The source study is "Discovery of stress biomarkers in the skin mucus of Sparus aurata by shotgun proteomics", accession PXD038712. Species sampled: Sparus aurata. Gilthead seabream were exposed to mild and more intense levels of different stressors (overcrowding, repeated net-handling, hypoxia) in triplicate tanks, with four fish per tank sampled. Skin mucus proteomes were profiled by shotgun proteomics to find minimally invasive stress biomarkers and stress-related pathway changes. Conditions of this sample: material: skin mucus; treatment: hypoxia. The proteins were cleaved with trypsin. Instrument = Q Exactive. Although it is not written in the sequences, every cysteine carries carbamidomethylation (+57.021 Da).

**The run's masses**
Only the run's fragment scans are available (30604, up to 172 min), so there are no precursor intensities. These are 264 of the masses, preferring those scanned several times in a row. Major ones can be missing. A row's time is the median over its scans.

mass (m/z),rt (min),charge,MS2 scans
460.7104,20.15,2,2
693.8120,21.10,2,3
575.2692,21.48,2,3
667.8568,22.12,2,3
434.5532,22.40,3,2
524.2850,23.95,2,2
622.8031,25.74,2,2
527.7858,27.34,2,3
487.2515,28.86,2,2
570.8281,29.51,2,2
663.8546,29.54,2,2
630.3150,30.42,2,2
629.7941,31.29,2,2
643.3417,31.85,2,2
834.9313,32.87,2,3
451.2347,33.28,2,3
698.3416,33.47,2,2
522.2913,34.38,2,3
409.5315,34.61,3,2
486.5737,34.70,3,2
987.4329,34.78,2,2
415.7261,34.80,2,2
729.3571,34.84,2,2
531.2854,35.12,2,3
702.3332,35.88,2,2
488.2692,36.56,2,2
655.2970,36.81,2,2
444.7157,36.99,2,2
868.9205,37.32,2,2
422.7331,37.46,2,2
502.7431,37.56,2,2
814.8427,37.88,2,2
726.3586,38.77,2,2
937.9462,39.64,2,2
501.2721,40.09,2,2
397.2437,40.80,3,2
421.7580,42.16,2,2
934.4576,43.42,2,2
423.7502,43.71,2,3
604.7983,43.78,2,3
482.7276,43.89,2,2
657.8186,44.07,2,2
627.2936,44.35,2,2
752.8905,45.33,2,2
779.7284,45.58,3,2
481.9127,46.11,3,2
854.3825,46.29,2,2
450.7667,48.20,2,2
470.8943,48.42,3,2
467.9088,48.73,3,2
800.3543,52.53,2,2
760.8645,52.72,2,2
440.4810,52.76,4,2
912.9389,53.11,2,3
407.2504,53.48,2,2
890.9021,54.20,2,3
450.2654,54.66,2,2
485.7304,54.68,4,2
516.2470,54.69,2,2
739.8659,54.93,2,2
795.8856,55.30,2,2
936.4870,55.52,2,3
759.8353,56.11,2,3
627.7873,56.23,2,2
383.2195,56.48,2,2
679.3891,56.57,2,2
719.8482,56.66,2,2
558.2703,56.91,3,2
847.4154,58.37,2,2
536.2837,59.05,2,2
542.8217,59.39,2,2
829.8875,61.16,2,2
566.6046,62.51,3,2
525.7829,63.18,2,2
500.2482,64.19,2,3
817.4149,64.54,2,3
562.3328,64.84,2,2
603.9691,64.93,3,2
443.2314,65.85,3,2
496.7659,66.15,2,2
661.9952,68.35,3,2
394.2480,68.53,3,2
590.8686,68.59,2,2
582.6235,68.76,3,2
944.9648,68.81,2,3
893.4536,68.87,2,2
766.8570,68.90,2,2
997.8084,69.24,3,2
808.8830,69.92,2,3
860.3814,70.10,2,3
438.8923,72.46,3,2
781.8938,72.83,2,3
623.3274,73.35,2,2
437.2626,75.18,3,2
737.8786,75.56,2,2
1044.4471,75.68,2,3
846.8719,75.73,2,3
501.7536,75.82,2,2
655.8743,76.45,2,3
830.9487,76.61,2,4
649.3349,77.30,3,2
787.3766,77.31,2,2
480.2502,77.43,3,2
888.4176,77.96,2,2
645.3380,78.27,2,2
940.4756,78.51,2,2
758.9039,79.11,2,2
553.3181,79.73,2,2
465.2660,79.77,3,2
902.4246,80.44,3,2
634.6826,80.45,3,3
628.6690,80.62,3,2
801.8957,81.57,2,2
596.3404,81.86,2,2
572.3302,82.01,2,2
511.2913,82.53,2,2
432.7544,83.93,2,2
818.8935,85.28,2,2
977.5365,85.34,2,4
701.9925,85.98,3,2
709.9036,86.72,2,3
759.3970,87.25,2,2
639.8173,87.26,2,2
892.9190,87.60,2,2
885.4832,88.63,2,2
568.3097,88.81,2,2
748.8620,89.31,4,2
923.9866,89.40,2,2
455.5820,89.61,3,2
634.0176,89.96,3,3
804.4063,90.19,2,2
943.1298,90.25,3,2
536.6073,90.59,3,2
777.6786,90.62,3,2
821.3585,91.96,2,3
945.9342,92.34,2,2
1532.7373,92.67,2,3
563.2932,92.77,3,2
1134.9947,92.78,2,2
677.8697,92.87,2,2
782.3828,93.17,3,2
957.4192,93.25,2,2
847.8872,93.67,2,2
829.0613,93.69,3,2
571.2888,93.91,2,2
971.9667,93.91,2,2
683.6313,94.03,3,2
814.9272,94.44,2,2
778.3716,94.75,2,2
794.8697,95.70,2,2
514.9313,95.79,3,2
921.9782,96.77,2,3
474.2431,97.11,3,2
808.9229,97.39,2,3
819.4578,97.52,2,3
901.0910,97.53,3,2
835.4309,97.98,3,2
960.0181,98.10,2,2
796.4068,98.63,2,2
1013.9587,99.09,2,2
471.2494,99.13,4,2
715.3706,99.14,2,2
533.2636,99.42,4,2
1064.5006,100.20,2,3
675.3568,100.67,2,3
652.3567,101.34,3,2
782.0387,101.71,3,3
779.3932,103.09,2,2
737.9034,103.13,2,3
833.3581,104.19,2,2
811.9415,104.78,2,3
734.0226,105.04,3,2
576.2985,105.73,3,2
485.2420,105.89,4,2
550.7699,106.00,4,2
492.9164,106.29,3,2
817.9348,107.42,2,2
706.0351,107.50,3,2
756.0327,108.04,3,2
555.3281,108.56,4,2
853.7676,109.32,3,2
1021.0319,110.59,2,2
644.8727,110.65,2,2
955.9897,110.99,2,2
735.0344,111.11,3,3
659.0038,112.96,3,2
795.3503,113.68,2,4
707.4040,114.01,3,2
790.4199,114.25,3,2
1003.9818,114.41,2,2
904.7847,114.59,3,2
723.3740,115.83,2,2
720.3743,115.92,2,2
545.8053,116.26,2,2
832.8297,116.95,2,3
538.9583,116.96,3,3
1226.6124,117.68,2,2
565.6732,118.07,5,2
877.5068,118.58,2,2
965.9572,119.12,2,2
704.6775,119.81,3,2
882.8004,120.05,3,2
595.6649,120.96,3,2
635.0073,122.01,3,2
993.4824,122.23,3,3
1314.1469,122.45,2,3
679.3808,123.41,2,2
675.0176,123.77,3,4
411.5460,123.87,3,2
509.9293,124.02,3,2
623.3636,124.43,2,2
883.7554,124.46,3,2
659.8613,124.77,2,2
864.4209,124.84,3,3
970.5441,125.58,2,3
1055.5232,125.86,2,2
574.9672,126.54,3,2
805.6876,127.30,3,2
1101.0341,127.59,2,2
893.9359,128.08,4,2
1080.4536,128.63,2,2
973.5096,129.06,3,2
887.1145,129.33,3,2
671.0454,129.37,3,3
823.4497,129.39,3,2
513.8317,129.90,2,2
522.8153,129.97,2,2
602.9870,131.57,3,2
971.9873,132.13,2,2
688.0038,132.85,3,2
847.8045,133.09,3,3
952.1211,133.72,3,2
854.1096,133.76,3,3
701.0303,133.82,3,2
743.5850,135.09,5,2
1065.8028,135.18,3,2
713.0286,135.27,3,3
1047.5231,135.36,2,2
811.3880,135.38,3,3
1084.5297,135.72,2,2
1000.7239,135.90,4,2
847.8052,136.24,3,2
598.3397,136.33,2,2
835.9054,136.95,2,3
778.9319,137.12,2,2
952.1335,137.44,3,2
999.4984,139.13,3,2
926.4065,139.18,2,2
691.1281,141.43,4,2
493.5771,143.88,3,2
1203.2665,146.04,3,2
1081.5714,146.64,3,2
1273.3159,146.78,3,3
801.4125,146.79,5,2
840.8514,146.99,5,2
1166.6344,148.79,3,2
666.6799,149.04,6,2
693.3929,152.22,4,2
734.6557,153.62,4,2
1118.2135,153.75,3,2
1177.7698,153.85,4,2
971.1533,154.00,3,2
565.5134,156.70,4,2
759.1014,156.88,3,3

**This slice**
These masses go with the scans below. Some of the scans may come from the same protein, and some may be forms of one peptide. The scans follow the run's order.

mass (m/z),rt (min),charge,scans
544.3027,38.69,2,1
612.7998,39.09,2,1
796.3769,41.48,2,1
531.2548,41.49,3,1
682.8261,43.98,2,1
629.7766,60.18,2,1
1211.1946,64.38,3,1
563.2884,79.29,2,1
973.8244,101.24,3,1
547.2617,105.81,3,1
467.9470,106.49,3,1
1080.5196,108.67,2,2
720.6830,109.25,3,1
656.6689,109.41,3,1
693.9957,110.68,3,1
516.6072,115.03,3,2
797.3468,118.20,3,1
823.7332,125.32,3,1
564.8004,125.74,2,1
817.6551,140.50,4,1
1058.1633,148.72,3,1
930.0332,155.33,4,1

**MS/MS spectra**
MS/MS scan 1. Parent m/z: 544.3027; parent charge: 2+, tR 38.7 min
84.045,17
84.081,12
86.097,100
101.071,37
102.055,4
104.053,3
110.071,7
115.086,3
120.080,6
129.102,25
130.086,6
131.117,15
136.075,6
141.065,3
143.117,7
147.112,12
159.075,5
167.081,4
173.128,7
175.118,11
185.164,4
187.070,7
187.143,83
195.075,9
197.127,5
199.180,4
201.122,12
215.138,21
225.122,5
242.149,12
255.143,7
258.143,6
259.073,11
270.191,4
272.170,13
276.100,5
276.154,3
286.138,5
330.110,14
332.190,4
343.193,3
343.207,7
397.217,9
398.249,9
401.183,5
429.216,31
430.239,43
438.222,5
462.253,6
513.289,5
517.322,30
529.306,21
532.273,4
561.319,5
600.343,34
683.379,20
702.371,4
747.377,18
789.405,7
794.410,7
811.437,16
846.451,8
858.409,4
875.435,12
Candidate: LQDAVVSVEK
Assignment confidence: confident, 99%
Alternatives: none found
Peaks accounted for:
84.045,17 immonium E-H2O
84.081,12 immonium K-NH3
86.097,100 immonium L/I
101.071,37 immonium Q
102.055,4 immonium E
104.053,3 none
110.071,7 none
115.086,3 none
120.080,6 none
129.102,25 y1-H2O
130.086,6 y1-NH3
131.117,15 none
136.075,6 none
141.065,3 none
143.117,7 none
147.112,12 y1
159.075,5 none
167.081,4 none
173.128,7 none
175.118,11 none
185.164,4 none
187.070,7 none
187.143,83 none
195.075,9 none
197.127,5 none
199.180,4 none
201.122,12 none
215.138,21 none
225.122,5 b2-NH3
242.149,12 b2
255.143,7 none
258.143,6 y2-H2O
259.073,11 none
270.191,4 none
272.170,13 none
276.100,5 none
276.154,3 y2
286.138,5 none
330.110,14 none
332.190,4 none
343.193,3 none
343.207,7 none
397.217,9 none
398.249,9 none
401.183,5 none
429.216,31 none
430.239,43 none
438.222,5 none
462.253,6 y4
513.289,5 none
517.322,30 none
529.306,21 none
532.273,4 none
561.319,5 y5
600.343,34 none
683.379,20 none
702.371,4 none
747.377,18 none
789.405,7 none
794.410,7 none
811.437,16 none
846.451,8 y8
858.409,4 none
875.435,12 none
Probably co-isolated: TLQM[Oxidation]AVSAPR (2+, m/z 545.29): 175.118 y1, 215.138 b2, 272.170 y2, 343.193 b3, 343.207 y3, 430.239 y4, 529.306 y5, 600.343 y6, 747.377 y7, 875.435 y8

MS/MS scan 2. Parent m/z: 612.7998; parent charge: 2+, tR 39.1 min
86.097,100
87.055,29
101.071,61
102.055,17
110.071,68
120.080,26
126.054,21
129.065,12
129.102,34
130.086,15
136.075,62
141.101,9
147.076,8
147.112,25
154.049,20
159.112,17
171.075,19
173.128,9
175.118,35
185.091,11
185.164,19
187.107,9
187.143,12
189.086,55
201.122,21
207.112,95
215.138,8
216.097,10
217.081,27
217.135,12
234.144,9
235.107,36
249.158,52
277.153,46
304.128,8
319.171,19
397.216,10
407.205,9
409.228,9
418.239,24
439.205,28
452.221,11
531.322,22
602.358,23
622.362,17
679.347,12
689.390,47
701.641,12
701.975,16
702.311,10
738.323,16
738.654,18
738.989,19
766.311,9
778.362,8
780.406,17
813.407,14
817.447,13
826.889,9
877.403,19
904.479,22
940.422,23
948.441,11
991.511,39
Candidate: YLAPSGPSGTM[Oxidation]K
Assignment confidence: fairly confident, 90%
Alternatives: none found
Peaks accounted for:
86.097,100 immonium L/I
87.055,29 none
101.071,61 none
102.055,17 none
110.071,68 none
120.080,26 none
126.054,21 none
129.065,12 none
129.102,34 y1-H2O
130.086,15 y1-NH3
136.075,62 immonium Y
141.101,9 none
147.076,8 none
147.112,25 y1
154.049,20 none
159.112,17 none
171.075,19 none
173.128,9 none
175.118,35 none
185.091,11 none
185.164,19 none
187.107,9 none
187.143,12 none
189.086,55 none
201.122,21 none
207.112,95 none
215.138,8 none
216.097,10 none
217.081,27 none
217.135,12 none
234.144,9 none
235.107,36 none
249.158,52 a2
277.153,46 b2
304.128,8 none
319.171,19 none
397.216,10 none
407.205,9 y9-CH4SO++
409.228,9 none
418.239,24 none
439.205,28 y9++
452.221,11 none
531.322,22 none
602.358,23 none
622.362,17 none
679.347,12 none
689.390,47 none
701.641,12 none
701.975,16 none
702.311,10 none
738.323,16 none
738.654,18 none
738.989,19 none
766.311,9 none
778.362,8 none
780.406,17 none
813.407,14 y9-CH4SO
817.447,13 none
826.889,9 none
877.403,19 y9
904.479,22 none
940.422,23 none
948.441,11 y10
991.511,39 none

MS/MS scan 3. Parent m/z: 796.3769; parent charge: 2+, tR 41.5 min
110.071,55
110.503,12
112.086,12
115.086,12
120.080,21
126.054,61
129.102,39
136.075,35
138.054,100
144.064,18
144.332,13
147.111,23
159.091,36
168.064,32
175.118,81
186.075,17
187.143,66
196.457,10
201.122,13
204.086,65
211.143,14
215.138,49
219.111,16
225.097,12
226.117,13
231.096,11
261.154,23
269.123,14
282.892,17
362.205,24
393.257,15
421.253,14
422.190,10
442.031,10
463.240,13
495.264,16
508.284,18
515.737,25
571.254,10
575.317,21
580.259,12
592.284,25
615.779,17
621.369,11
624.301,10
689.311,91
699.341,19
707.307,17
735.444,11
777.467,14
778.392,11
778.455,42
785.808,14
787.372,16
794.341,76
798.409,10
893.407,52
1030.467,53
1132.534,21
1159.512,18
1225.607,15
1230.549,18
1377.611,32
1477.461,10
Candidate: TIFAEHVSDECKR
Assignment confidence: confident, 99%
Alternatives: none found
Peaks accounted for:
110.071,55 immonium H
110.503,12 none
112.086,12 immonium R-NH3
115.086,12 none
120.080,21 immonium F
126.054,61 none
129.102,39 none
136.075,35 none
138.054,100 none
144.064,18 none
144.332,13 none
147.111,23 none
159.091,36 none
168.064,32 none
175.118,81 y1
186.075,17 none
187.143,66 a2
196.457,10 none
201.122,13 none
204.086,65 none
211.143,14 none
215.138,49 b2
219.111,16 int FA
225.097,12 none
226.117,13 none
231.096,11 none
261.154,23 none
269.123,14 none
282.892,17 none
362.205,24 b3
393.257,15 none
421.253,14 none
422.190,10 none
442.031,10 none
463.240,13 y3
495.264,16 none
508.284,18 none
515.737,25 y8++
571.254,10 y9-H2O++
575.317,21 none
580.259,12 y9++
592.284,25 y4
615.779,17 y10++
621.369,11 none
624.301,10 none
689.311,91 y11++
699.341,19 b6
707.307,17 y5
735.444,11 none
777.467,14 none
778.392,11 none
778.455,42 none
785.808,14 none
787.372,16 precursor-H2O++
794.341,76 y6
798.409,10 b7
893.407,52 y7
1030.467,53 y8
1132.534,21 none
1159.512,18 y9
1225.607,15 none
1230.549,18 y10
1377.611,32 y11
1477.461,10 none

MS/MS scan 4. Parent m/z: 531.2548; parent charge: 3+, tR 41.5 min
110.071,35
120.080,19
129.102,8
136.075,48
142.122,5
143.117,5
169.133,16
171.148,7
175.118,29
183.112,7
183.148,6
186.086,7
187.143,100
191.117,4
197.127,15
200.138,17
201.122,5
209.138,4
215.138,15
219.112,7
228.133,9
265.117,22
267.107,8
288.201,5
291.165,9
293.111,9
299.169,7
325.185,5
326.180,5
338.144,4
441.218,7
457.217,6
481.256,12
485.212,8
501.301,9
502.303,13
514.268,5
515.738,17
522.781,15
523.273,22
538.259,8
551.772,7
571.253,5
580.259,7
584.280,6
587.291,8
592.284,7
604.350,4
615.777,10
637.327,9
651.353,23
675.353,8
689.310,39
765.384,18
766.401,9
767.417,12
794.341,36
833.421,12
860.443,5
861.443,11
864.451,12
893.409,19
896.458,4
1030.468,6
The same neutral mass as scan 3, at another charge and at about the same time. Recurring here: that scan's y4, y6, y7, y8, y8++, y9++, y10++ and y11++.
Candidate: TIFAEHVSDECKR
Assignment confidence: confident, 99%
Alternatives: none found
Peaks accounted for:
110.071,35 immonium H
120.080,19 immonium F
129.102,8 none
136.075,48 none
142.122,5 none
143.117,5 none
169.133,16 none
171.148,7 none
175.118,29 y1
183.112,7 none
183.148,6 none
186.086,7 none
187.143,100 a2
191.117,4 int FA-CO
197.127,15 b2-H2O
200.138,17 none
201.122,5 none
209.138,4 none
215.138,15 b2
219.112,7 int FA
228.133,9 none
265.117,22 none
267.107,8 int EH
288.201,5 none
291.165,9 none
293.111,9 none
299.169,7 none
325.185,5 none
326.180,5 none
338.144,4 int AEH
441.218,7 none
457.217,6 none
481.256,12 none
485.212,8 int FAEH
501.301,9 none
502.303,13 none
514.268,5 none
515.738,17 y8++
522.781,15 none
523.273,22 none
538.259,8 none
551.772,7 none
571.253,5 y9-H2O++
580.259,7 y9++
584.280,6 none
587.291,8 none
592.284,7 y4
604.350,4 none
615.777,10 y10++
637.327,9 none
651.353,23 none
675.353,8 none
689.310,39 y11++
765.384,18 none
766.401,9 none
767.417,12 none
794.341,36 y6
833.421,12 none
860.443,5 none
861.443,11 none
864.451,12 none
893.409,19 y7
896.458,4 none
1030.468,6 y8

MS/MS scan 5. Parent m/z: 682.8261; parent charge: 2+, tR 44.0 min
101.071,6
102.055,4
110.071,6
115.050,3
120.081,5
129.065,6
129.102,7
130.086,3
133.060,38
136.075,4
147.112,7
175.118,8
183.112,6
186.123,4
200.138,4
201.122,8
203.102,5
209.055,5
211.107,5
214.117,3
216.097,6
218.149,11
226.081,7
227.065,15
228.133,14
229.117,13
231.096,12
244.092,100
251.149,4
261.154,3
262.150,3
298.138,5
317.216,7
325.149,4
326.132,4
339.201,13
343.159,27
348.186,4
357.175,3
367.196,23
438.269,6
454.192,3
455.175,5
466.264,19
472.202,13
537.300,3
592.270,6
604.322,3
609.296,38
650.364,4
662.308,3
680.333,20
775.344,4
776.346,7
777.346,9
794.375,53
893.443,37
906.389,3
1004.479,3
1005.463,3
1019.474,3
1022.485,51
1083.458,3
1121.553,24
Candidate: DQVEVNAPYSSR
Assignment confidence: confident, 99%
Alternatives: none found
Peaks accounted for:
101.071,6 immonium Q
102.055,4 immonium E
110.071,6 none
115.050,3 none
120.081,5 none
129.065,6 none
129.102,7 none
130.086,3 none
133.060,38 none
136.075,4 immonium Y
147.112,7 none
175.118,8 y1
183.112,6 none
186.123,4 int VN-CO
200.138,4 int QV-CO
201.122,8 int VE-CO
203.102,5 none
209.055,5 none
211.107,5 int VE-H2O
214.117,3 int VN
216.097,6 a2
218.149,11 none
226.081,7 b2-H2O
227.065,15 b2-NH3
228.133,14 int QV
229.117,13 int VE
231.096,12 none
244.092,100 b2
251.149,4 none
261.154,3 none
262.150,3 y2
298.138,5 none
317.216,7 none
325.149,4 b3-H2O
326.132,4 b3-NH3
339.201,13 none
343.159,27 b3
348.186,4 none
357.175,3 int QVE
367.196,23 none
438.269,6 none
454.192,3 b4-H2O
455.175,5 b4-NH3
466.264,19 none
472.202,13 b4
537.300,3 none
592.270,6 y5-NH3
604.322,3 none
609.296,38 y5
650.364,4 none
662.308,3 none
680.333,20 y6
775.344,4 none
776.346,7 none
777.346,9 y7-NH3
794.375,53 y7
893.443,37 y8
906.389,3 none
1004.479,3 y9-H2O
1005.463,3 y9-NH3
1019.474,3 none
1022.485,51 y9
1083.458,3 none
1121.553,24 y10

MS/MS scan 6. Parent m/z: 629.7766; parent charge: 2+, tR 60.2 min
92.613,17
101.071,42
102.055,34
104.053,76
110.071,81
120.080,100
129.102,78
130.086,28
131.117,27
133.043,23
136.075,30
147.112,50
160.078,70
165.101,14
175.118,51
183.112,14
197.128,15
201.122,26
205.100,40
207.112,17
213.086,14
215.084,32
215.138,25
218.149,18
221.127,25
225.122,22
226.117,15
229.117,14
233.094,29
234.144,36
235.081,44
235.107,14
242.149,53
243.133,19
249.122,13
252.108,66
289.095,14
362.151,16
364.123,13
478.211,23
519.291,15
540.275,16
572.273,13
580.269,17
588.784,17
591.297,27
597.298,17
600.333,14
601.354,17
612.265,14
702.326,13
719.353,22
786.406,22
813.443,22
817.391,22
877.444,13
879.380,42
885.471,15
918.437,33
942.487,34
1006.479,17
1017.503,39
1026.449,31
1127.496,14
Candidate: MTFCQLDESK
Assignment confidence: confident, 99%
Alternatives: none found
Peaks accounted for:
92.613,17 none
101.071,42 immonium Q
102.055,34 immonium E
104.053,76 immonium M
110.071,81 none
120.080,100 immonium F
129.102,78 y1-H2O
130.086,28 y1-NH3
131.117,27 none
133.043,23 immonium C(cam)
136.075,30 none
147.112,50 y1
160.078,70 none
165.101,14 none
175.118,51 none
183.112,14 none
197.128,15 none
201.122,26 none
205.100,40 a2
207.112,17 none
213.086,14 none
215.084,32 b2-H2O
215.138,25 none
218.149,18 none
221.127,25 none
225.122,22 none
226.117,15 none
229.117,14 none
233.094,29 b2
234.144,36 y2
235.081,44 none
235.107,14 none
242.149,53 none
243.133,19 none
249.122,13 none
252.108,66 none
289.095,14 none
362.151,16 b3-H2O
364.123,13 none
478.211,23 y4
519.291,15 none
540.275,16 none
572.273,13 none
580.269,17 none
588.784,17 none
591.297,27 y5
597.298,17 none
600.333,14 none
601.354,17 none
612.265,14 none
702.326,13 y6-NH3
719.353,22 y6
786.406,22 none
813.443,22 none
817.391,22 none
877.444,13 none
879.380,42 y7
885.471,15 none
918.437,33 none
942.487,34 none
1006.479,17 none
1017.503,39 none
1026.449,31 y8
1127.496,14 y9

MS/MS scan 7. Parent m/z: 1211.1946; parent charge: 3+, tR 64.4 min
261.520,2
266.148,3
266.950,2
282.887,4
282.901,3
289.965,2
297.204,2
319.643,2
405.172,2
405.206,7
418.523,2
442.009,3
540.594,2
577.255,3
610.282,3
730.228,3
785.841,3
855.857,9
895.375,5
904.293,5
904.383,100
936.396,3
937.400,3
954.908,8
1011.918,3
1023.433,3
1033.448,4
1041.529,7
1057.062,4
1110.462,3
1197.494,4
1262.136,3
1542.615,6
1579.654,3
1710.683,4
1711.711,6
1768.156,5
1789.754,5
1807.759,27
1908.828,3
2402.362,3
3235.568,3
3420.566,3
Candidate: VTDGSSVTGGGDTTSAGSWTPPAGGGSSSSSGSNTGDTER
Assignment confidence: fairly confident, 90%
Alternatives: none found
Peaks accounted for:
261.520,2 none
266.148,3 int PPA
266.950,2 none
282.887,4 none
282.901,3 none
289.965,2 none
297.204,2 none
319.643,2 none
405.172,2 none
405.206,7 y3
418.523,2 none
442.009,3 none
540.594,2 none
577.255,3 y5
610.282,3 none
730.228,3 none
785.841,3 none
855.857,9 y19++
895.375,5 y20-H2O++
904.293,5 none
904.383,100 y20++
936.396,3 y9
937.400,3 y9 M+1
954.908,8 y21++
1011.918,3 none
1023.433,3 y10
1033.448,4 b12
1041.529,7 none
1057.062,4 none
1110.462,3 y11
1197.494,4 y12
1262.136,3 none
1542.615,6 y17
1579.654,3 none
1710.683,4 none
1711.711,6 none
1768.156,5 none
1789.754,5 y20-H2O
1807.759,27 y20
1908.828,3 y21
2402.362,3 none
3235.568,3 none
3420.566,3 none

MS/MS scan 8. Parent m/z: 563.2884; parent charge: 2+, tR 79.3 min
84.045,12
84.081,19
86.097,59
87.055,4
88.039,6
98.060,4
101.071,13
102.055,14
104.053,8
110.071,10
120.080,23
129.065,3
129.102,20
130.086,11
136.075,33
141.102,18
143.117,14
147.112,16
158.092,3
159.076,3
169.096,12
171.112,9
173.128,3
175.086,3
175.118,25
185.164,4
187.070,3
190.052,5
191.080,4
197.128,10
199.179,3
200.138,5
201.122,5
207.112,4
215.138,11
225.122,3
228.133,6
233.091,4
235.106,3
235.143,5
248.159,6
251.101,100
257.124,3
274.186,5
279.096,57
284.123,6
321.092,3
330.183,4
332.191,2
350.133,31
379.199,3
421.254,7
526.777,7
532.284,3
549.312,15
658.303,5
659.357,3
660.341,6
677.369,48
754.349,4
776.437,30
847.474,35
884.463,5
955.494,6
Candidate: DYAVQQFVR
Assignment confidence: confident, 99%
Alternatives: none found
Peaks accounted for:
84.045,12 immonium Q-NH3
84.081,19 none
86.097,59 none
87.055,4 none
88.039,6 a1
98.060,4 none
101.071,13 immonium Q
102.055,14 none
104.053,8 none
110.071,10 none
120.080,23 immonium F
129.065,3 none
129.102,20 none
130.086,11 none
136.075,33 immonium Y
141.102,18 none
143.117,14 int AV-CO
147.112,16 none
158.092,3 y1-NH3
159.076,3 none
169.096,12 none
171.112,9 int AV
173.128,3 none
175.086,3 none
175.118,25 y1
185.164,4 none
187.070,3 none
190.052,5 none
191.080,4 none
197.128,10 none
199.179,3 none
200.138,5 int VQ-CO
201.122,5 none
207.112,4 int YA-CO
215.138,11 none
225.122,3 none
228.133,6 int VQ
233.091,4 none
235.106,3 int YA
235.143,5 none
248.159,6 none
251.101,100 a2
257.124,3 int QQ
274.186,5 y2
279.096,57 b2
284.123,6 none
321.092,3 none
330.183,4 none
332.191,2 none
350.133,31 b3
379.199,3 none
421.254,7 y3
526.777,7 none
532.284,3 y4-NH3
549.312,15 y4
658.303,5 none
659.357,3 none
660.341,6 y5-NH3
677.369,48 y5
754.349,4 none
776.437,30 y6
847.474,35 y7
884.463,5 none
955.494,6 none

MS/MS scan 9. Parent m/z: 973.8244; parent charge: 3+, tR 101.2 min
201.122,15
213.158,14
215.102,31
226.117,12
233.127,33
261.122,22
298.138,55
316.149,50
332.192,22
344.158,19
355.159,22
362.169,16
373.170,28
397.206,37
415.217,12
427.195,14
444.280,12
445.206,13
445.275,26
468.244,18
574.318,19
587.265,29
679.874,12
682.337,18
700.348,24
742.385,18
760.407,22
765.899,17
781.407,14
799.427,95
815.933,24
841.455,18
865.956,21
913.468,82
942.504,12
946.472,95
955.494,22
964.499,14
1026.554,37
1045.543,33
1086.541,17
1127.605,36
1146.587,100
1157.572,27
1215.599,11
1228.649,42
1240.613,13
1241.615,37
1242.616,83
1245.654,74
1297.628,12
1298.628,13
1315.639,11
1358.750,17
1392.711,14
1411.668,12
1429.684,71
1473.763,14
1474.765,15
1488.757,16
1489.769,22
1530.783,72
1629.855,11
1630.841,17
Candidate: unknown
Seems to contain ions of: IVQTYHVNMAGTNPYTTINPQEINAK (3+, m/z 973.16): 213.158 b2, 332.192 y3, 445.275 y4, 574.318 y5, 742.385 b6, 799.427 y7, 841.455 b7, 913.468 y8, 955.494 b8, 1026.554 y9, 1086.541 b9, 1127.605 y10, 1157.572 b10, 1228.649 y11, 1315.639 b12, 1429.684 b13

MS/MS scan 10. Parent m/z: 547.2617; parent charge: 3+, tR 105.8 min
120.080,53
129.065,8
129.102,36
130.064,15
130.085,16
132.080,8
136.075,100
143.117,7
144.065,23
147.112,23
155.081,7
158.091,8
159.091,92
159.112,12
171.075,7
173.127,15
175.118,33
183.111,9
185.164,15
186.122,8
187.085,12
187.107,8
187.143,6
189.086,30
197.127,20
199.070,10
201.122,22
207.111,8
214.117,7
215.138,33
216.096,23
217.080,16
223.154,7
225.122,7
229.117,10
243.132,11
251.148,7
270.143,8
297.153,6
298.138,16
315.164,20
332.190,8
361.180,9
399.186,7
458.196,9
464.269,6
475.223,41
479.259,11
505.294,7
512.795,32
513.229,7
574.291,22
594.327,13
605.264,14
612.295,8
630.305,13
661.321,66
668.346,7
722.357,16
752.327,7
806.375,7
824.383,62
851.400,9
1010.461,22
Candidate: DTVTNVWYSVNGER
Assignment confidence: confident, 99%
Alternatives: none found
Peaks accounted for:
120.080,53 none
129.065,8 none
129.102,36 none
130.064,15 none
130.085,16 none
132.080,8 none
136.075,100 immonium Y
143.117,7 none
144.065,23 none
147.112,23 none
155.081,7 none
158.091,8 y1-NH3
159.091,92 immonium W
159.112,12 int SV-CO
171.075,7 none
173.127,15 int TV-CO
175.118,33 y1
183.111,9 int TV-H2O
185.164,15 none
186.122,8 int NV-CO
187.085,12 none
187.107,8 int SV
187.143,6 none
189.086,30 a2
197.127,20 none
199.070,10 b2-H2O
201.122,22 int TV
207.111,8 none
214.117,7 int NV
215.138,33 none
216.096,23 int TN
217.080,16 b2
223.154,7 none
225.122,7 none
229.117,10 none
243.132,11 none
251.148,7 none
270.143,8 none
297.153,6 int VTN-H2O
298.138,16 b3-H2O
315.164,20 int VTN
332.190,8 none
361.180,9 y3
399.186,7 b4-H2O
458.196,9 y4-NH3
464.269,6 none
475.223,41 y4
479.259,11 none
505.294,7 none
512.795,32 none
513.229,7 b5-H2O
574.291,22 y5
594.327,13 none
605.264,14 none
612.295,8 y10++
630.305,13 b6
661.321,66 y6
668.346,7 none
722.357,16 none
752.327,7 none
806.375,7 y7-H2O
824.383,62 y7
851.400,9 none
1010.461,22 y8

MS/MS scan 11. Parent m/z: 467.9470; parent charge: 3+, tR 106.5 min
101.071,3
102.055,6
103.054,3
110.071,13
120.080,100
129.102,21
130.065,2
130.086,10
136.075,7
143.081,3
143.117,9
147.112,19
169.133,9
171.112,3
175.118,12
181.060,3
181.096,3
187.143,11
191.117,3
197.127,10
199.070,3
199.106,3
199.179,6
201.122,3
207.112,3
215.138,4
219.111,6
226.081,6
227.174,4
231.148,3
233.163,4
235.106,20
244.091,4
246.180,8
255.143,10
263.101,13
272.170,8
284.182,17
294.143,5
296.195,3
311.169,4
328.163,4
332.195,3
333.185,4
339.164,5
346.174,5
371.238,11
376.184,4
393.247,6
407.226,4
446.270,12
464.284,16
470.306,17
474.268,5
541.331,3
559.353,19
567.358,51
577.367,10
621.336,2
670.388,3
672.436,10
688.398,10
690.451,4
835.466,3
Candidate: TLKPTFFPVVPR
Assignment confidence: confident, 99%
Alternatives: none found
Peaks accounted for:
101.071,3 none
102.055,6 none
103.054,3 none
110.071,13 none
120.080,100 immonium F
129.102,21 none
130.065,2 none
130.086,10 none
136.075,7 none
143.081,3 none
143.117,9 none
147.112,19 none
169.133,9 none
171.112,3 int PT-CO
175.118,12 y1
181.060,3 none
181.096,3 int PT-H2O
187.143,11 a2
191.117,3 none
197.127,10 b2-H2O
199.070,3 none
199.106,3 int PT
199.179,6 none
201.122,3 none
207.112,3 none
215.138,4 b2
219.111,6 none
226.081,6 none
227.174,4 none
231.148,3 none
233.163,4 none
235.106,20 none
244.091,4 none
246.180,8 none
255.143,10 y2-NH3
263.101,13 none
272.170,8 y2
284.182,17 y5++
294.143,5 none
296.195,3 int PVV
311.169,4 none
328.163,4 int PTF-H2O
332.195,3 none
333.185,4 none
339.164,5 none
346.174,5 int PTF
371.238,11 y3
376.184,4 none
393.247,6 int PVVP
407.226,4 none
446.270,12 none
464.284,16 none
470.306,17 y4
474.268,5 int KPTF
541.331,3 b5
559.353,19 none
567.358,51 y5
577.367,10 none
621.336,2 none
670.388,3 b6-H2O
672.436,10 none
688.398,10 b6
690.451,4 none
835.466,3 b7

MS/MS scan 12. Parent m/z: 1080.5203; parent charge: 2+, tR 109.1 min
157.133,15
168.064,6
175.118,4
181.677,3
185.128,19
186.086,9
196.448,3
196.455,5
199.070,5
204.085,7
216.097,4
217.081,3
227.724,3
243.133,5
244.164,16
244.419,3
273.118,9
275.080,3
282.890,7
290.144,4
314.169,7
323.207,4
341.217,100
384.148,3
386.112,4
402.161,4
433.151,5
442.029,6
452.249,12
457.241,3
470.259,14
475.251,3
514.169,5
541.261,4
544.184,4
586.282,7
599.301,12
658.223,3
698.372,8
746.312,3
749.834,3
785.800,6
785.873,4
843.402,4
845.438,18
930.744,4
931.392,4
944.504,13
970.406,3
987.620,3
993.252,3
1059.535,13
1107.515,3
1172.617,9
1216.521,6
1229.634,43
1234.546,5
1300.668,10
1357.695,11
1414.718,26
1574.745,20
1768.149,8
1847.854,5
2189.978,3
Candidate: ALESGQCGGAGLDVFVEEPPK
Assignment confidence: confident, 99%
Alternatives: none found
Peaks accounted for:
157.133,15 a2
168.064,6 none
175.118,4 none
181.677,3 none
185.128,19 b2
186.086,9 int GQ
196.448,3 none
196.455,5 none
199.070,5 int ES-H2O
204.085,7 none
216.097,4 none
217.081,3 int ES
227.724,3 none
243.133,5 int LE
244.164,16 y2
244.419,3 none
273.118,9 int SGQ
275.080,3 int CGG
282.890,7 none
290.144,4 none
314.169,7 b3
323.207,4 y3-H2O
341.217,100 y3
384.148,3 none
386.112,4 none
402.161,4 int ESGQ
433.151,5 int SGQC
442.029,6 none
452.249,12 y4-H2O
457.241,3 none
470.259,14 y4
475.251,3 int LDVF
514.169,5 none
541.261,4 none
544.184,4 none
586.282,7 b6
599.301,12 y5
658.223,3 none
698.372,8 y6
746.312,3 b7
749.834,3 none
785.800,6 none
785.873,4 none
843.402,4 none
845.438,18 y7
930.744,4 none
931.392,4 b10
944.504,13 y8
970.406,3 b11-H2O
987.620,3 none
993.252,3 none
1059.535,13 y9
1107.515,3 none
1172.617,9 y10
1216.521,6 b13
1229.634,43 y11
1234.546,5 none
1300.668,10 y12
1357.695,11 y13
1414.718,26 y14
1574.745,20 y15
1768.149,8 none
1847.854,5 none
2189.978,3 none

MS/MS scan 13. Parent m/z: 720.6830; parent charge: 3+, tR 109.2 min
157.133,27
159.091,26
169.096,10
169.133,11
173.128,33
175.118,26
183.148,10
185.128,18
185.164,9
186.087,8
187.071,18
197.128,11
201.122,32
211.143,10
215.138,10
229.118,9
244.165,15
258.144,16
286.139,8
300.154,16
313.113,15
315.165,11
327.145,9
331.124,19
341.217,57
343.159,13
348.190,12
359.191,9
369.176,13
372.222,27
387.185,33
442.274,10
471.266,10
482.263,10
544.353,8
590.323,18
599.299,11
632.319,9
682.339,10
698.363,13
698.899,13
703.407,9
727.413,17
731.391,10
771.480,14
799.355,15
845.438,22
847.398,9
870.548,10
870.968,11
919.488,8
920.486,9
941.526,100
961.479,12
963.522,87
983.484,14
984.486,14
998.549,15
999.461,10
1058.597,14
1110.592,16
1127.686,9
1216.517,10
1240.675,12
The same neutral mass as scan 12, at another charge and at about the same time. Shared peaks include that scan's b2, b13, y2, y3, y5, y6 and y7.
Candidate: ALESGQCGGAGLDVFVEEPPK
Assignment confidence: fairly confident, 90%
Alternatives: none found
Peaks accounted for:
157.133,27 a2
159.091,26 none
169.096,10 none
169.133,11 none
173.128,33 none
175.118,26 none
183.148,10 none
185.128,18 b2
185.164,9 none
186.087,8 none
187.071,18 none
197.128,11 none
201.122,32 none
211.143,10 none
215.138,10 none
229.118,9 none
244.165,15 y2
258.144,16 none
286.139,8 none
300.154,16 y5++
313.113,15 none
315.165,11 none
327.145,9 none
331.124,19 none
341.217,57 y3
343.159,13 none
348.190,12 none
359.191,9 none
369.176,13 none
372.222,27 none
387.185,33 none
442.274,10 none
471.266,10 none
482.263,10 none
544.353,8 none
590.323,18 none
599.299,11 y5
632.319,9 none
682.339,10 none
698.363,13 y6
698.899,13 none
703.407,9 none
727.413,17 none
731.391,10 none
771.480,14 none
799.355,15 none
845.438,22 y7
847.398,9 none
870.548,10 none
870.968,11 none
919.488,8 none
920.486,9 none
941.526,100 none
961.479,12 none
963.522,87 none
983.484,14 none
984.486,14 none
998.549,15 none
999.461,10 none
1058.597,14 none
1110.592,16 none
1127.686,9 none
1216.517,10 b13
1240.675,12 none
Probably co-isolated: SLGEIPIVENEIK (2+, m/z 720.90): 201.122 b2, 258.144 b3, 387.185 b4, 632.319 y5, 731.391 y6, 941.526 y8, 1240.675 y11

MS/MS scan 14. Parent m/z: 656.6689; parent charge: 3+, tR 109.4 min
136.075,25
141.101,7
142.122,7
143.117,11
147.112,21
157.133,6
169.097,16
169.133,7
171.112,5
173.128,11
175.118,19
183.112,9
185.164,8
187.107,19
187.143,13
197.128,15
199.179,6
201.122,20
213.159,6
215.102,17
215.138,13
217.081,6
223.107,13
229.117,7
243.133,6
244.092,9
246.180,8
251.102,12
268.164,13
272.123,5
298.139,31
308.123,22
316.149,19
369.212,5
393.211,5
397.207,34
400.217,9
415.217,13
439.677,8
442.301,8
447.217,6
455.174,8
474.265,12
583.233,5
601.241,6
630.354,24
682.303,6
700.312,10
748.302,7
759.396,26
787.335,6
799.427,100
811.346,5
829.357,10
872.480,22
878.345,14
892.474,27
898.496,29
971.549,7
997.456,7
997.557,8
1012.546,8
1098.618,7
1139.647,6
Candidate: EDLDQVEPAVIEAQNAVK
Assignment confidence: confident, 99%
Alternatives: none found
Peaks accounted for:
136.075,25 none
141.101,7 none
142.122,7 none
143.117,11 none
147.112,21 y1
157.133,6 none
169.097,16 none
169.133,7 none
171.112,5 none
173.128,11 none
175.118,19 none
183.112,9 none
185.164,8 none
187.107,19 none
187.143,13 none
197.128,15 none
199.179,6 none
201.122,20 none
213.159,6 none
215.102,17 none
215.138,13 none
217.081,6 a2
223.107,13 none
229.117,7 none
243.133,6 none
244.092,9 none
246.180,8 y2
251.102,12 none
268.164,13 int PAV
272.123,5 none
298.139,31 int EPA
308.123,22 none
316.149,19 none
369.212,5 none
393.211,5 none
397.207,34 int VEPA
400.217,9 none
415.217,13 none
439.677,8 none
442.301,8 none
447.217,6 none
455.174,8 b4-H2O
474.265,12 none
583.233,5 b5-H2O
601.241,6 b5
630.354,24 y6
682.303,6 b6-H2O
700.312,10 b6
748.302,7 none
759.396,26 y7
787.335,6 none
799.427,100 none
811.346,5 b7-H2O
829.357,10 b7
872.480,22 y8
878.345,14 none
892.474,27 none
898.496,29 none
971.549,7 y9
997.456,7 none
997.557,8 none
1012.546,8 none
1098.618,7 none
1139.647,6 y11
Probably co-isolated: DVTVVPIDIADR (2+, m/z 656.86): 175.118 y1, 215.102 b2, 316.149 b3, 415.217 b4, 474.265 y4, 799.427 y7, 898.496 y8, 997.557 y9, 1098.618 y10

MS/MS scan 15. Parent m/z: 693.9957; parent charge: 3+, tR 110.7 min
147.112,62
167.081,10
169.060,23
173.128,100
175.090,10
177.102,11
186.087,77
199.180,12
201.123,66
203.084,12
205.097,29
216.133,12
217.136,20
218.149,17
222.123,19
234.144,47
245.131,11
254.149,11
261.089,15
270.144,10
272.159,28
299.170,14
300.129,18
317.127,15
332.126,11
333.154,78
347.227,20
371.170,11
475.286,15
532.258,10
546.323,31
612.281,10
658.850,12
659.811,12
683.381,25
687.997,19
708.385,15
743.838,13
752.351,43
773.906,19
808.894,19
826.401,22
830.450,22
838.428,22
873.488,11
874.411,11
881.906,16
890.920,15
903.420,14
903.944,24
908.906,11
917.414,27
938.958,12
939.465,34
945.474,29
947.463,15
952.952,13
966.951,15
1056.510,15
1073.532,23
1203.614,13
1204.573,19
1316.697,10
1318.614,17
Candidate: FGQMLGQNMQDFHAQISK
Assignment confidence: confident, 99%
Alternatives: none found
Peaks accounted for:
147.112,62 y1
167.081,10 none
169.060,23 none
173.128,100 int IS-CO
175.090,10 none
177.102,11 a2
186.087,77 int GQ
199.180,12 none
201.123,66 int IS
203.084,12 none
205.097,29 b2
216.133,12 y2-H2O
217.136,20 int ML-CO
218.149,17 none
222.123,19 none
234.144,47 y2
245.131,11 int ML
254.149,11 none
261.089,15 none
270.144,10 none
272.159,28 none
299.170,14 int LGQ
300.129,18 int GQN
317.127,15 int GQM
332.126,11 none
333.154,78 b3
347.227,20 y3
371.170,11 none
475.286,15 y4
532.258,10 none
546.323,31 y5
612.281,10 none
658.850,12 none
659.811,12 y11++
683.381,25 y6
687.997,19 none
708.385,15 none
743.838,13 y13-NH3++
752.351,43 y13++
773.906,19 none
808.894,19 y14++
826.401,22 none
830.450,22 y7
838.428,22 none
873.488,11 none
874.411,11 y15++
881.906,16 none
890.920,15 none
903.420,14 none
903.944,24 none
908.906,11 none
917.414,27 none
938.958,12 none
939.465,34 none
945.474,29 y8
947.463,15 none
952.952,13 none
966.951,15 y17++
1056.510,15 y9-NH3
1073.532,23 y9
1203.614,13 none
1204.573,19 y10
1316.697,10 none
1318.614,17 y11

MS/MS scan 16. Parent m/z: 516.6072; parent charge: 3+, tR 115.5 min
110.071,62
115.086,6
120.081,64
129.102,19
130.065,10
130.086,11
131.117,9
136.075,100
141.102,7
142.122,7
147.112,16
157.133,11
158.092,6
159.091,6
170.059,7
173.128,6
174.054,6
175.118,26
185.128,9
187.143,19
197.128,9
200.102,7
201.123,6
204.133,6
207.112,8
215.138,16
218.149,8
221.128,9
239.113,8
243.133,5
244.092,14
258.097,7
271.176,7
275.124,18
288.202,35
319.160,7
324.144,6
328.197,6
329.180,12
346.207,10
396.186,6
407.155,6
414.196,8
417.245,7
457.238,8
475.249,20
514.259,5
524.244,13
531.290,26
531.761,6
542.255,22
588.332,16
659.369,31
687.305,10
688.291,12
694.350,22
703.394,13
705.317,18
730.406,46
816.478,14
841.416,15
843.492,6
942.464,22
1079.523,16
Candidate: none found

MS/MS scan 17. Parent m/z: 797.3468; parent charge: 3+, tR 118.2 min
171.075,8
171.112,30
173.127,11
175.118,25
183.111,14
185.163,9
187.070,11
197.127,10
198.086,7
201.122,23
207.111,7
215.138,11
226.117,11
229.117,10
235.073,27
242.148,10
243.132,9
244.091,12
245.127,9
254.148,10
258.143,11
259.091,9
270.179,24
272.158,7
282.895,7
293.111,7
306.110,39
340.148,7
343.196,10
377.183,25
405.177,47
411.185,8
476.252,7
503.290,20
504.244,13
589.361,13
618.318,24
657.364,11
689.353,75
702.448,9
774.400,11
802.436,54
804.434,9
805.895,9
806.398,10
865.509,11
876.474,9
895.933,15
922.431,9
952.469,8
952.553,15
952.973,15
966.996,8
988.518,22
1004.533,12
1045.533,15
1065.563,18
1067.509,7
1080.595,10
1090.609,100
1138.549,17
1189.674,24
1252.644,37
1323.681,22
Candidate: unknown

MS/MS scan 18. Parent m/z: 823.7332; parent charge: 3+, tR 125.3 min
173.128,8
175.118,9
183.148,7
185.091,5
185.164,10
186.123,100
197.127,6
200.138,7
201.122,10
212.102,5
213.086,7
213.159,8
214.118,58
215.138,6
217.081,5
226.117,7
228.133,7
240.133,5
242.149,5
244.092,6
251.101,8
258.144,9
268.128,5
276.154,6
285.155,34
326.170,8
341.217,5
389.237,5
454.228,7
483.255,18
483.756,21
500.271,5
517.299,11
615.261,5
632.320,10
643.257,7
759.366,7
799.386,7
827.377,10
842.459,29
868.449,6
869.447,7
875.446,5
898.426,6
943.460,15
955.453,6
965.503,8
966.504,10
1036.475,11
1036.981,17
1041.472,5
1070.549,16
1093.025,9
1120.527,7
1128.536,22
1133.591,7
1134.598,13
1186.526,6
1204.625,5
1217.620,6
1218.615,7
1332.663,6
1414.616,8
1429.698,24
Candidate: NVALYNNNHPDFPMPIDQLEK
Assignment confidence: confident, 99%
Alternatives: none found
Peaks accounted for:
173.128,8 none
175.118,9 none
183.148,7 none
185.091,5 int PD-CO
185.164,10 none
186.123,100 a2
197.127,6 none
200.138,7 none
201.122,10 none
212.102,5 none
213.086,7 int PD
213.159,8 none
214.118,58 b2
215.138,6 none
217.081,5 none
226.117,7 none
228.133,7 none
240.133,5 none
242.149,5 int QL
244.092,6 int DQ
251.101,8 none
258.144,9 y2-H2O
268.128,5 b3-NH3
276.154,6 y2
285.155,34 b3
326.170,8 int PID
341.217,5 none
389.237,5 y3
454.228,7 int PIDQ
483.255,18 none
483.756,21 none
500.271,5 y4-NH3
517.299,11 y4
615.261,5 none
632.320,10 y5
643.257,7 none
759.366,7 none
799.386,7 none
827.377,10 none
842.459,29 y7
868.449,6 none
869.447,7 none
875.446,5 none
898.426,6 none
943.460,15 none
955.453,6 none
965.503,8 none
966.504,10 none
1036.475,11 y17++
1036.981,17 y17++ M+1
1041.472,5 none
1070.549,16 y9
1093.025,9 y18++
1120.527,7 none
1128.536,22 y19++
1133.591,7 none
1134.598,13 none
1186.526,6 none
1204.625,5 none
1217.620,6 y10
1218.615,7 y10 M+1
1332.663,6 none
1414.616,8 none
1429.698,24 y12
Probably co-isolated: NVISAFGLSEDQAPAPPAVAPEER (3+, m/z 822.41): 175.118 y1, 868.449 y8, 965.503 y9, 1133.591 y11, 1204.625 y12

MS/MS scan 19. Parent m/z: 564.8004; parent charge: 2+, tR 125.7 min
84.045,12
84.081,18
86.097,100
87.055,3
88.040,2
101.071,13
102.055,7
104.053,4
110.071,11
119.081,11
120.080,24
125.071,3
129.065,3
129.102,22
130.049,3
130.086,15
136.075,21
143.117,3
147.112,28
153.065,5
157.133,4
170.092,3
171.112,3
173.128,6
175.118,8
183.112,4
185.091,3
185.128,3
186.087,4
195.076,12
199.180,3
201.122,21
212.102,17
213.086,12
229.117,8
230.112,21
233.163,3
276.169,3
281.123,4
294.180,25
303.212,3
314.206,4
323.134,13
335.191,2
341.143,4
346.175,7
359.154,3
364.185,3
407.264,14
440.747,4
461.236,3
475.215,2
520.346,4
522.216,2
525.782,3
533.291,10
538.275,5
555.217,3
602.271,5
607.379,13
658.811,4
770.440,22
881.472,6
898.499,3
Candidate: [Acetyl]-STQYSILFK
Assignment confidence: confident, 99%
Alternatives: none found
Peaks accounted for:
84.045,12 immonium Q-NH3
84.081,18 immonium K-NH3
86.097,100 immonium L/I
87.055,3 none
88.040,2 none
101.071,13 immonium Q
102.055,7 a1
104.053,4 none
110.071,11 none
119.081,11 none
120.080,24 immonium F
125.071,3 none
129.065,3 none
129.102,22 y1-H2O
130.049,3 b1
130.086,15 y1-NH3
136.075,21 immonium Y
143.117,3 none
147.112,28 y1
153.065,5 none
157.133,4 none
170.092,3 none
171.112,3 none
173.128,6 int SI-CO
175.118,8 none
183.112,4 int SI-H2O
185.091,3 none
185.128,3 none
186.087,4 none
195.076,12 none
199.180,3 none
201.122,21 int SI
212.102,17 int TQ-H2O
213.086,12 b2-H2O
229.117,8 none
230.112,21 int TQ
233.163,3 none
276.169,3 y2-H2O
281.123,4 none
294.180,25 y2
303.212,3 none
314.206,4 int SIL
323.134,13 none
335.191,2 none
341.143,4 b3-H2O
346.175,7 int YSI-H2O
359.154,3 b3
364.185,3 int YSI
407.264,14 y3
440.747,4 y7-H2O++
461.236,3 none
475.215,2 none
520.346,4 y4
522.216,2 b4
525.782,3 none
533.291,10 none
538.275,5 none
555.217,3 none
602.271,5 none
607.379,13 y5
658.811,4 none
770.440,22 y6
881.472,6 y7-NH3
898.499,3 y7

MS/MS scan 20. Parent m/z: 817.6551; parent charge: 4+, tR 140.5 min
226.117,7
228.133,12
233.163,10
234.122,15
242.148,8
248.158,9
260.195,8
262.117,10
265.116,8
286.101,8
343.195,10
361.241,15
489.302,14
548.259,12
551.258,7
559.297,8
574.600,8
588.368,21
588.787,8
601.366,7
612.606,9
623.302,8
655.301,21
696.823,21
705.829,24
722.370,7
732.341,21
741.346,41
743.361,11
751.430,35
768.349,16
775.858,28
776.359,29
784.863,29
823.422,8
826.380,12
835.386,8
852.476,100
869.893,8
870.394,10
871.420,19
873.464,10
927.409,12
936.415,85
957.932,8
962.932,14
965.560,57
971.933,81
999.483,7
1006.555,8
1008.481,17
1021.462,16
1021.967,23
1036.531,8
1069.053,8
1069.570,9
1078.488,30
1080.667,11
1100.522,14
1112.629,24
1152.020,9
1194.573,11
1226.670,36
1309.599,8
Candidate: SRQELEQHSVDTASTSDAVNFITYVQTLK
Assignment confidence: confident, 99%
Alternatives: none found
Peaks accounted for:
226.117,7 none
228.133,12 int VQ
233.163,10 none
234.122,15 int NF-CO
242.148,8 none
248.158,9 none
260.195,8 y2
262.117,10 int NF
265.116,8 int TY
286.101,8 none
343.195,10 int QTL
361.241,15 y3
489.302,14 y4
548.259,12 b9++
551.258,7 none
559.297,8 none
574.600,8 none
588.368,21 y5
588.787,8 b10-H2O++
601.366,7 none
612.606,9 none
623.302,8 none
655.301,21 b11++
696.823,21 b12-H2O++
705.829,24 b12++
722.370,7 none
732.341,21 b13-H2O++
741.346,41 b13++
743.361,11 b6
751.430,35 y6
768.349,16 b21+++
775.858,28 b14-H2O++
776.359,29 b14-H2O++ M+1
784.863,29 b14++
823.422,8 none
826.380,12 b15-H2O++
835.386,8 b15++
852.476,100 y7
869.893,8 b16-H2O++
870.394,10 b16-NH3++
871.420,19 b7
873.464,10 none
927.409,12 b17-H2O++
936.415,85 b17++
957.932,8 none
962.932,14 b18-H2O++
965.560,57 y8
971.933,81 b18++
999.483,7 none
1006.555,8 none
1008.481,17 b8
1021.462,16 b19++
1021.967,23 b19++ M+1
1036.531,8 none
1069.053,8 none
1069.570,9 none
1078.488,30 b20++
1080.667,11 none
1100.522,14 none
1112.629,24 y9
1152.020,9 b21++
1194.573,11 b10
1226.670,36 y10
1309.599,8 b11

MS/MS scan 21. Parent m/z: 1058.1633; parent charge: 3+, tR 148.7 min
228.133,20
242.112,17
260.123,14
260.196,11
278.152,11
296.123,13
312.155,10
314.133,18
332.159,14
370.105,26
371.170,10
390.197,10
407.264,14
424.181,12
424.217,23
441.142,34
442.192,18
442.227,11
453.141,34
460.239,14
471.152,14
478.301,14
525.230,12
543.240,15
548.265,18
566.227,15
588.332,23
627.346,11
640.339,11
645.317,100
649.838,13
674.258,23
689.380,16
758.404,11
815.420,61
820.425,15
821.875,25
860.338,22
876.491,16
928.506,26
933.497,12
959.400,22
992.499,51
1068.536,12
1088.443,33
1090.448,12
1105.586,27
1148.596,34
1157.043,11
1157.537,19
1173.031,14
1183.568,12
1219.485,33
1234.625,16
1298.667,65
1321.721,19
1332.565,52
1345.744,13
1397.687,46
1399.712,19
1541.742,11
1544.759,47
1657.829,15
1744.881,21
Candidate: EEFMHWVEMLPDTQTPSWLGLPSNAEK
Assignment confidence: confident, 99%
Alternatives: none found
Peaks accounted for:
228.133,20 none
242.112,17 none
260.123,14 none
260.196,11 none
278.152,11 none
296.123,13 int PDT-H2O
312.155,10 none
314.133,18 int PDT
332.159,14 none
370.105,26 none
371.170,10 int PSW
390.197,10 none
407.264,14 none
424.181,12 none
424.217,23 none
441.142,34 none
442.192,18 int PDTQ
442.227,11 none
453.141,34 none
460.239,14 none
471.152,14 none
478.301,14 none
525.230,12 none
543.240,15 int PDTQT
548.265,18 y5
566.227,15 none
588.332,23 none
627.346,11 none
640.339,11 none
645.317,100 y6
649.838,13 y12++
674.258,23 b5
689.380,16 none
758.404,11 y7
815.420,61 y8
820.425,15 none
821.875,25 none
860.338,22 b6
876.491,16 none
928.506,26 y9
933.497,12 none
959.400,22 b7
992.499,51 none
1068.536,12 none
1088.443,33 b8
1090.448,12 none
1105.586,27 none
1148.596,34 none
1157.043,11 none
1157.537,19 none
1173.031,14 none
1183.568,12 none
1219.485,33 b9
1234.625,16 none
1298.667,65 y12
1321.721,19 none
1332.565,52 b10
1345.744,13 none
1397.687,46 none
1399.712,19 y13
1541.742,11 none
1544.759,47 none
1657.829,15 none
1744.881,21 none

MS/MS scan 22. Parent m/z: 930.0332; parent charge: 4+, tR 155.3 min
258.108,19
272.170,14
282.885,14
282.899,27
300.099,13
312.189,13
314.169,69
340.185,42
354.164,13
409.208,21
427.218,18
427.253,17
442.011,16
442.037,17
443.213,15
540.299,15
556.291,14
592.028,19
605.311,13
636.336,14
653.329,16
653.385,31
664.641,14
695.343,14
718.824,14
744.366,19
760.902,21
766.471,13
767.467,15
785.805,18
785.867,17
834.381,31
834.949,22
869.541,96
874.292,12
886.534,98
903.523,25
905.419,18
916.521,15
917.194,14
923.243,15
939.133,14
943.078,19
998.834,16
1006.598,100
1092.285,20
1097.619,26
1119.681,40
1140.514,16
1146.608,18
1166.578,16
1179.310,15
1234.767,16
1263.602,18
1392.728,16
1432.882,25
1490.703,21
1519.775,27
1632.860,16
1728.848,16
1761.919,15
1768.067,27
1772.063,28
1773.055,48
Candidate: IAELEMGLLHLQQNIEIPEISLLIHPIITNIAK
Assignment confidence: fairly confident, 90%
Alternatives: none found
Peaks accounted for:
258.108,19 none
272.170,14 none
282.885,14 none
282.899,27 none
300.099,13 none
312.189,13 none
314.169,69 b3
340.185,42 int EIP
354.164,13 none
409.208,21 none
427.218,18 int PEIS
427.253,17 b4
442.011,16 none
442.037,17 none
443.213,15 int AELE
540.299,15 int PEISL
556.291,14 b5
592.028,19 none
605.311,13 none
636.336,14 none
653.329,16 none
653.385,31 int PEISLL
664.641,14 none
695.343,14 none
718.824,14 none
744.366,19 none
760.902,21 none
766.471,13 none
767.467,15 none
785.805,18 none
785.867,17 none
834.381,31 none
834.949,22 none
869.541,96 y8
874.292,12 none
886.534,98 y16++
903.523,25 none
905.419,18 none
916.521,15 y24+++
917.194,14 none
923.243,15 none
939.133,14 none
943.078,19 y17++
998.834,16 none
1006.598,100 y9
1092.285,20 none
1097.619,26 y29+++
1119.681,40 y10
1140.514,16 none
1146.608,18 none
1166.578,16 none
1179.310,15 none
1234.767,16 none
1263.602,18 none
1392.728,16 none
1432.882,25 y13
1490.703,21 none
1519.775,27 none
1632.860,16 none
1728.848,16 none
1761.919,15 none
1768.067,27 none
1772.063,28 y16
1773.055,48 y16 M+1

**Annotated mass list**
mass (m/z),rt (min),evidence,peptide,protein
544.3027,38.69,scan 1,LQDAVVSVEK,cd74a
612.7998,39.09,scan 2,YLAPSGPSGTM[Oxidation]K,FSCN1
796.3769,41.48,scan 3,TIFAEHVSDECKR,RPL3
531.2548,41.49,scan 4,TIFAEHVSDECKR,RPL3
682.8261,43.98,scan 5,DQVEVNAPYSSR,ftr83
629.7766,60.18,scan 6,MTFCQLDESK,ftr83
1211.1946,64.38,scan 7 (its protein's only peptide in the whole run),VTDGSSVTGGGDTTSAGSWTPPAGGGSSSSSGSNTGDTER,Sushi domain-containing protein (A0A671UK80) (rests on one peptide)
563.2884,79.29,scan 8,DYAVQQFVR,ACAD8
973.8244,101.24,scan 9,unknown,-
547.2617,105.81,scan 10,DTVTNVWYSVNGER,EIF3I
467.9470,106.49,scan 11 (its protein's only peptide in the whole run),TLKPTFFPVVPR,acsl2 (rests on one peptide)
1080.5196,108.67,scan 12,ALESGQCGGAGLDVFVEEPPK,PHGDH
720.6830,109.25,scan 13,ALESGQCGGAGLDVFVEEPPK,PHGDH
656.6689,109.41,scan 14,EDLDQVEPAVIEAQNAVK,DYNC1H1
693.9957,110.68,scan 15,FGQMLGQNMQDFHAQISK,DYNC1H1
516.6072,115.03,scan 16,unknown,-
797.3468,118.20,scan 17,unknown,-
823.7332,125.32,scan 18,NVALYNNNHPDFPMPIDQLEK,DYNC1H1
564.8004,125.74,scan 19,[Acetyl]-STQYSILFK,SKIC8
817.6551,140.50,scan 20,SRQELEQHSVDTASTSDAVNFITYVQTLK,DYNC1H1
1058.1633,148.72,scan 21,EEFMHWVEMLPDTQTPSWLGLPSNAEK,DYNC1H1
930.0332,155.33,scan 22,IAELEMGLLHLQQNIEIPEISLLIHPIITNIAK,DYNC1H1

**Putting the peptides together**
- Scans 5 and 6: 2 peptides of FinTRIM family, member 83 (ftr83, A0A671U860). These scans cover residues 381-390 and 531-542 of its 594 residues.
- Scans 14, 15, 18, 20, 21 and 22: 6 peptides of Cytoplasmic dynein 1 heavy chain 1 (DYNC1H1, A0A671V6I0). These scans cover residues 184-216, 1129-1175, 2464-2484, 3276-3293 and 4299-4325 of its 4640 residues.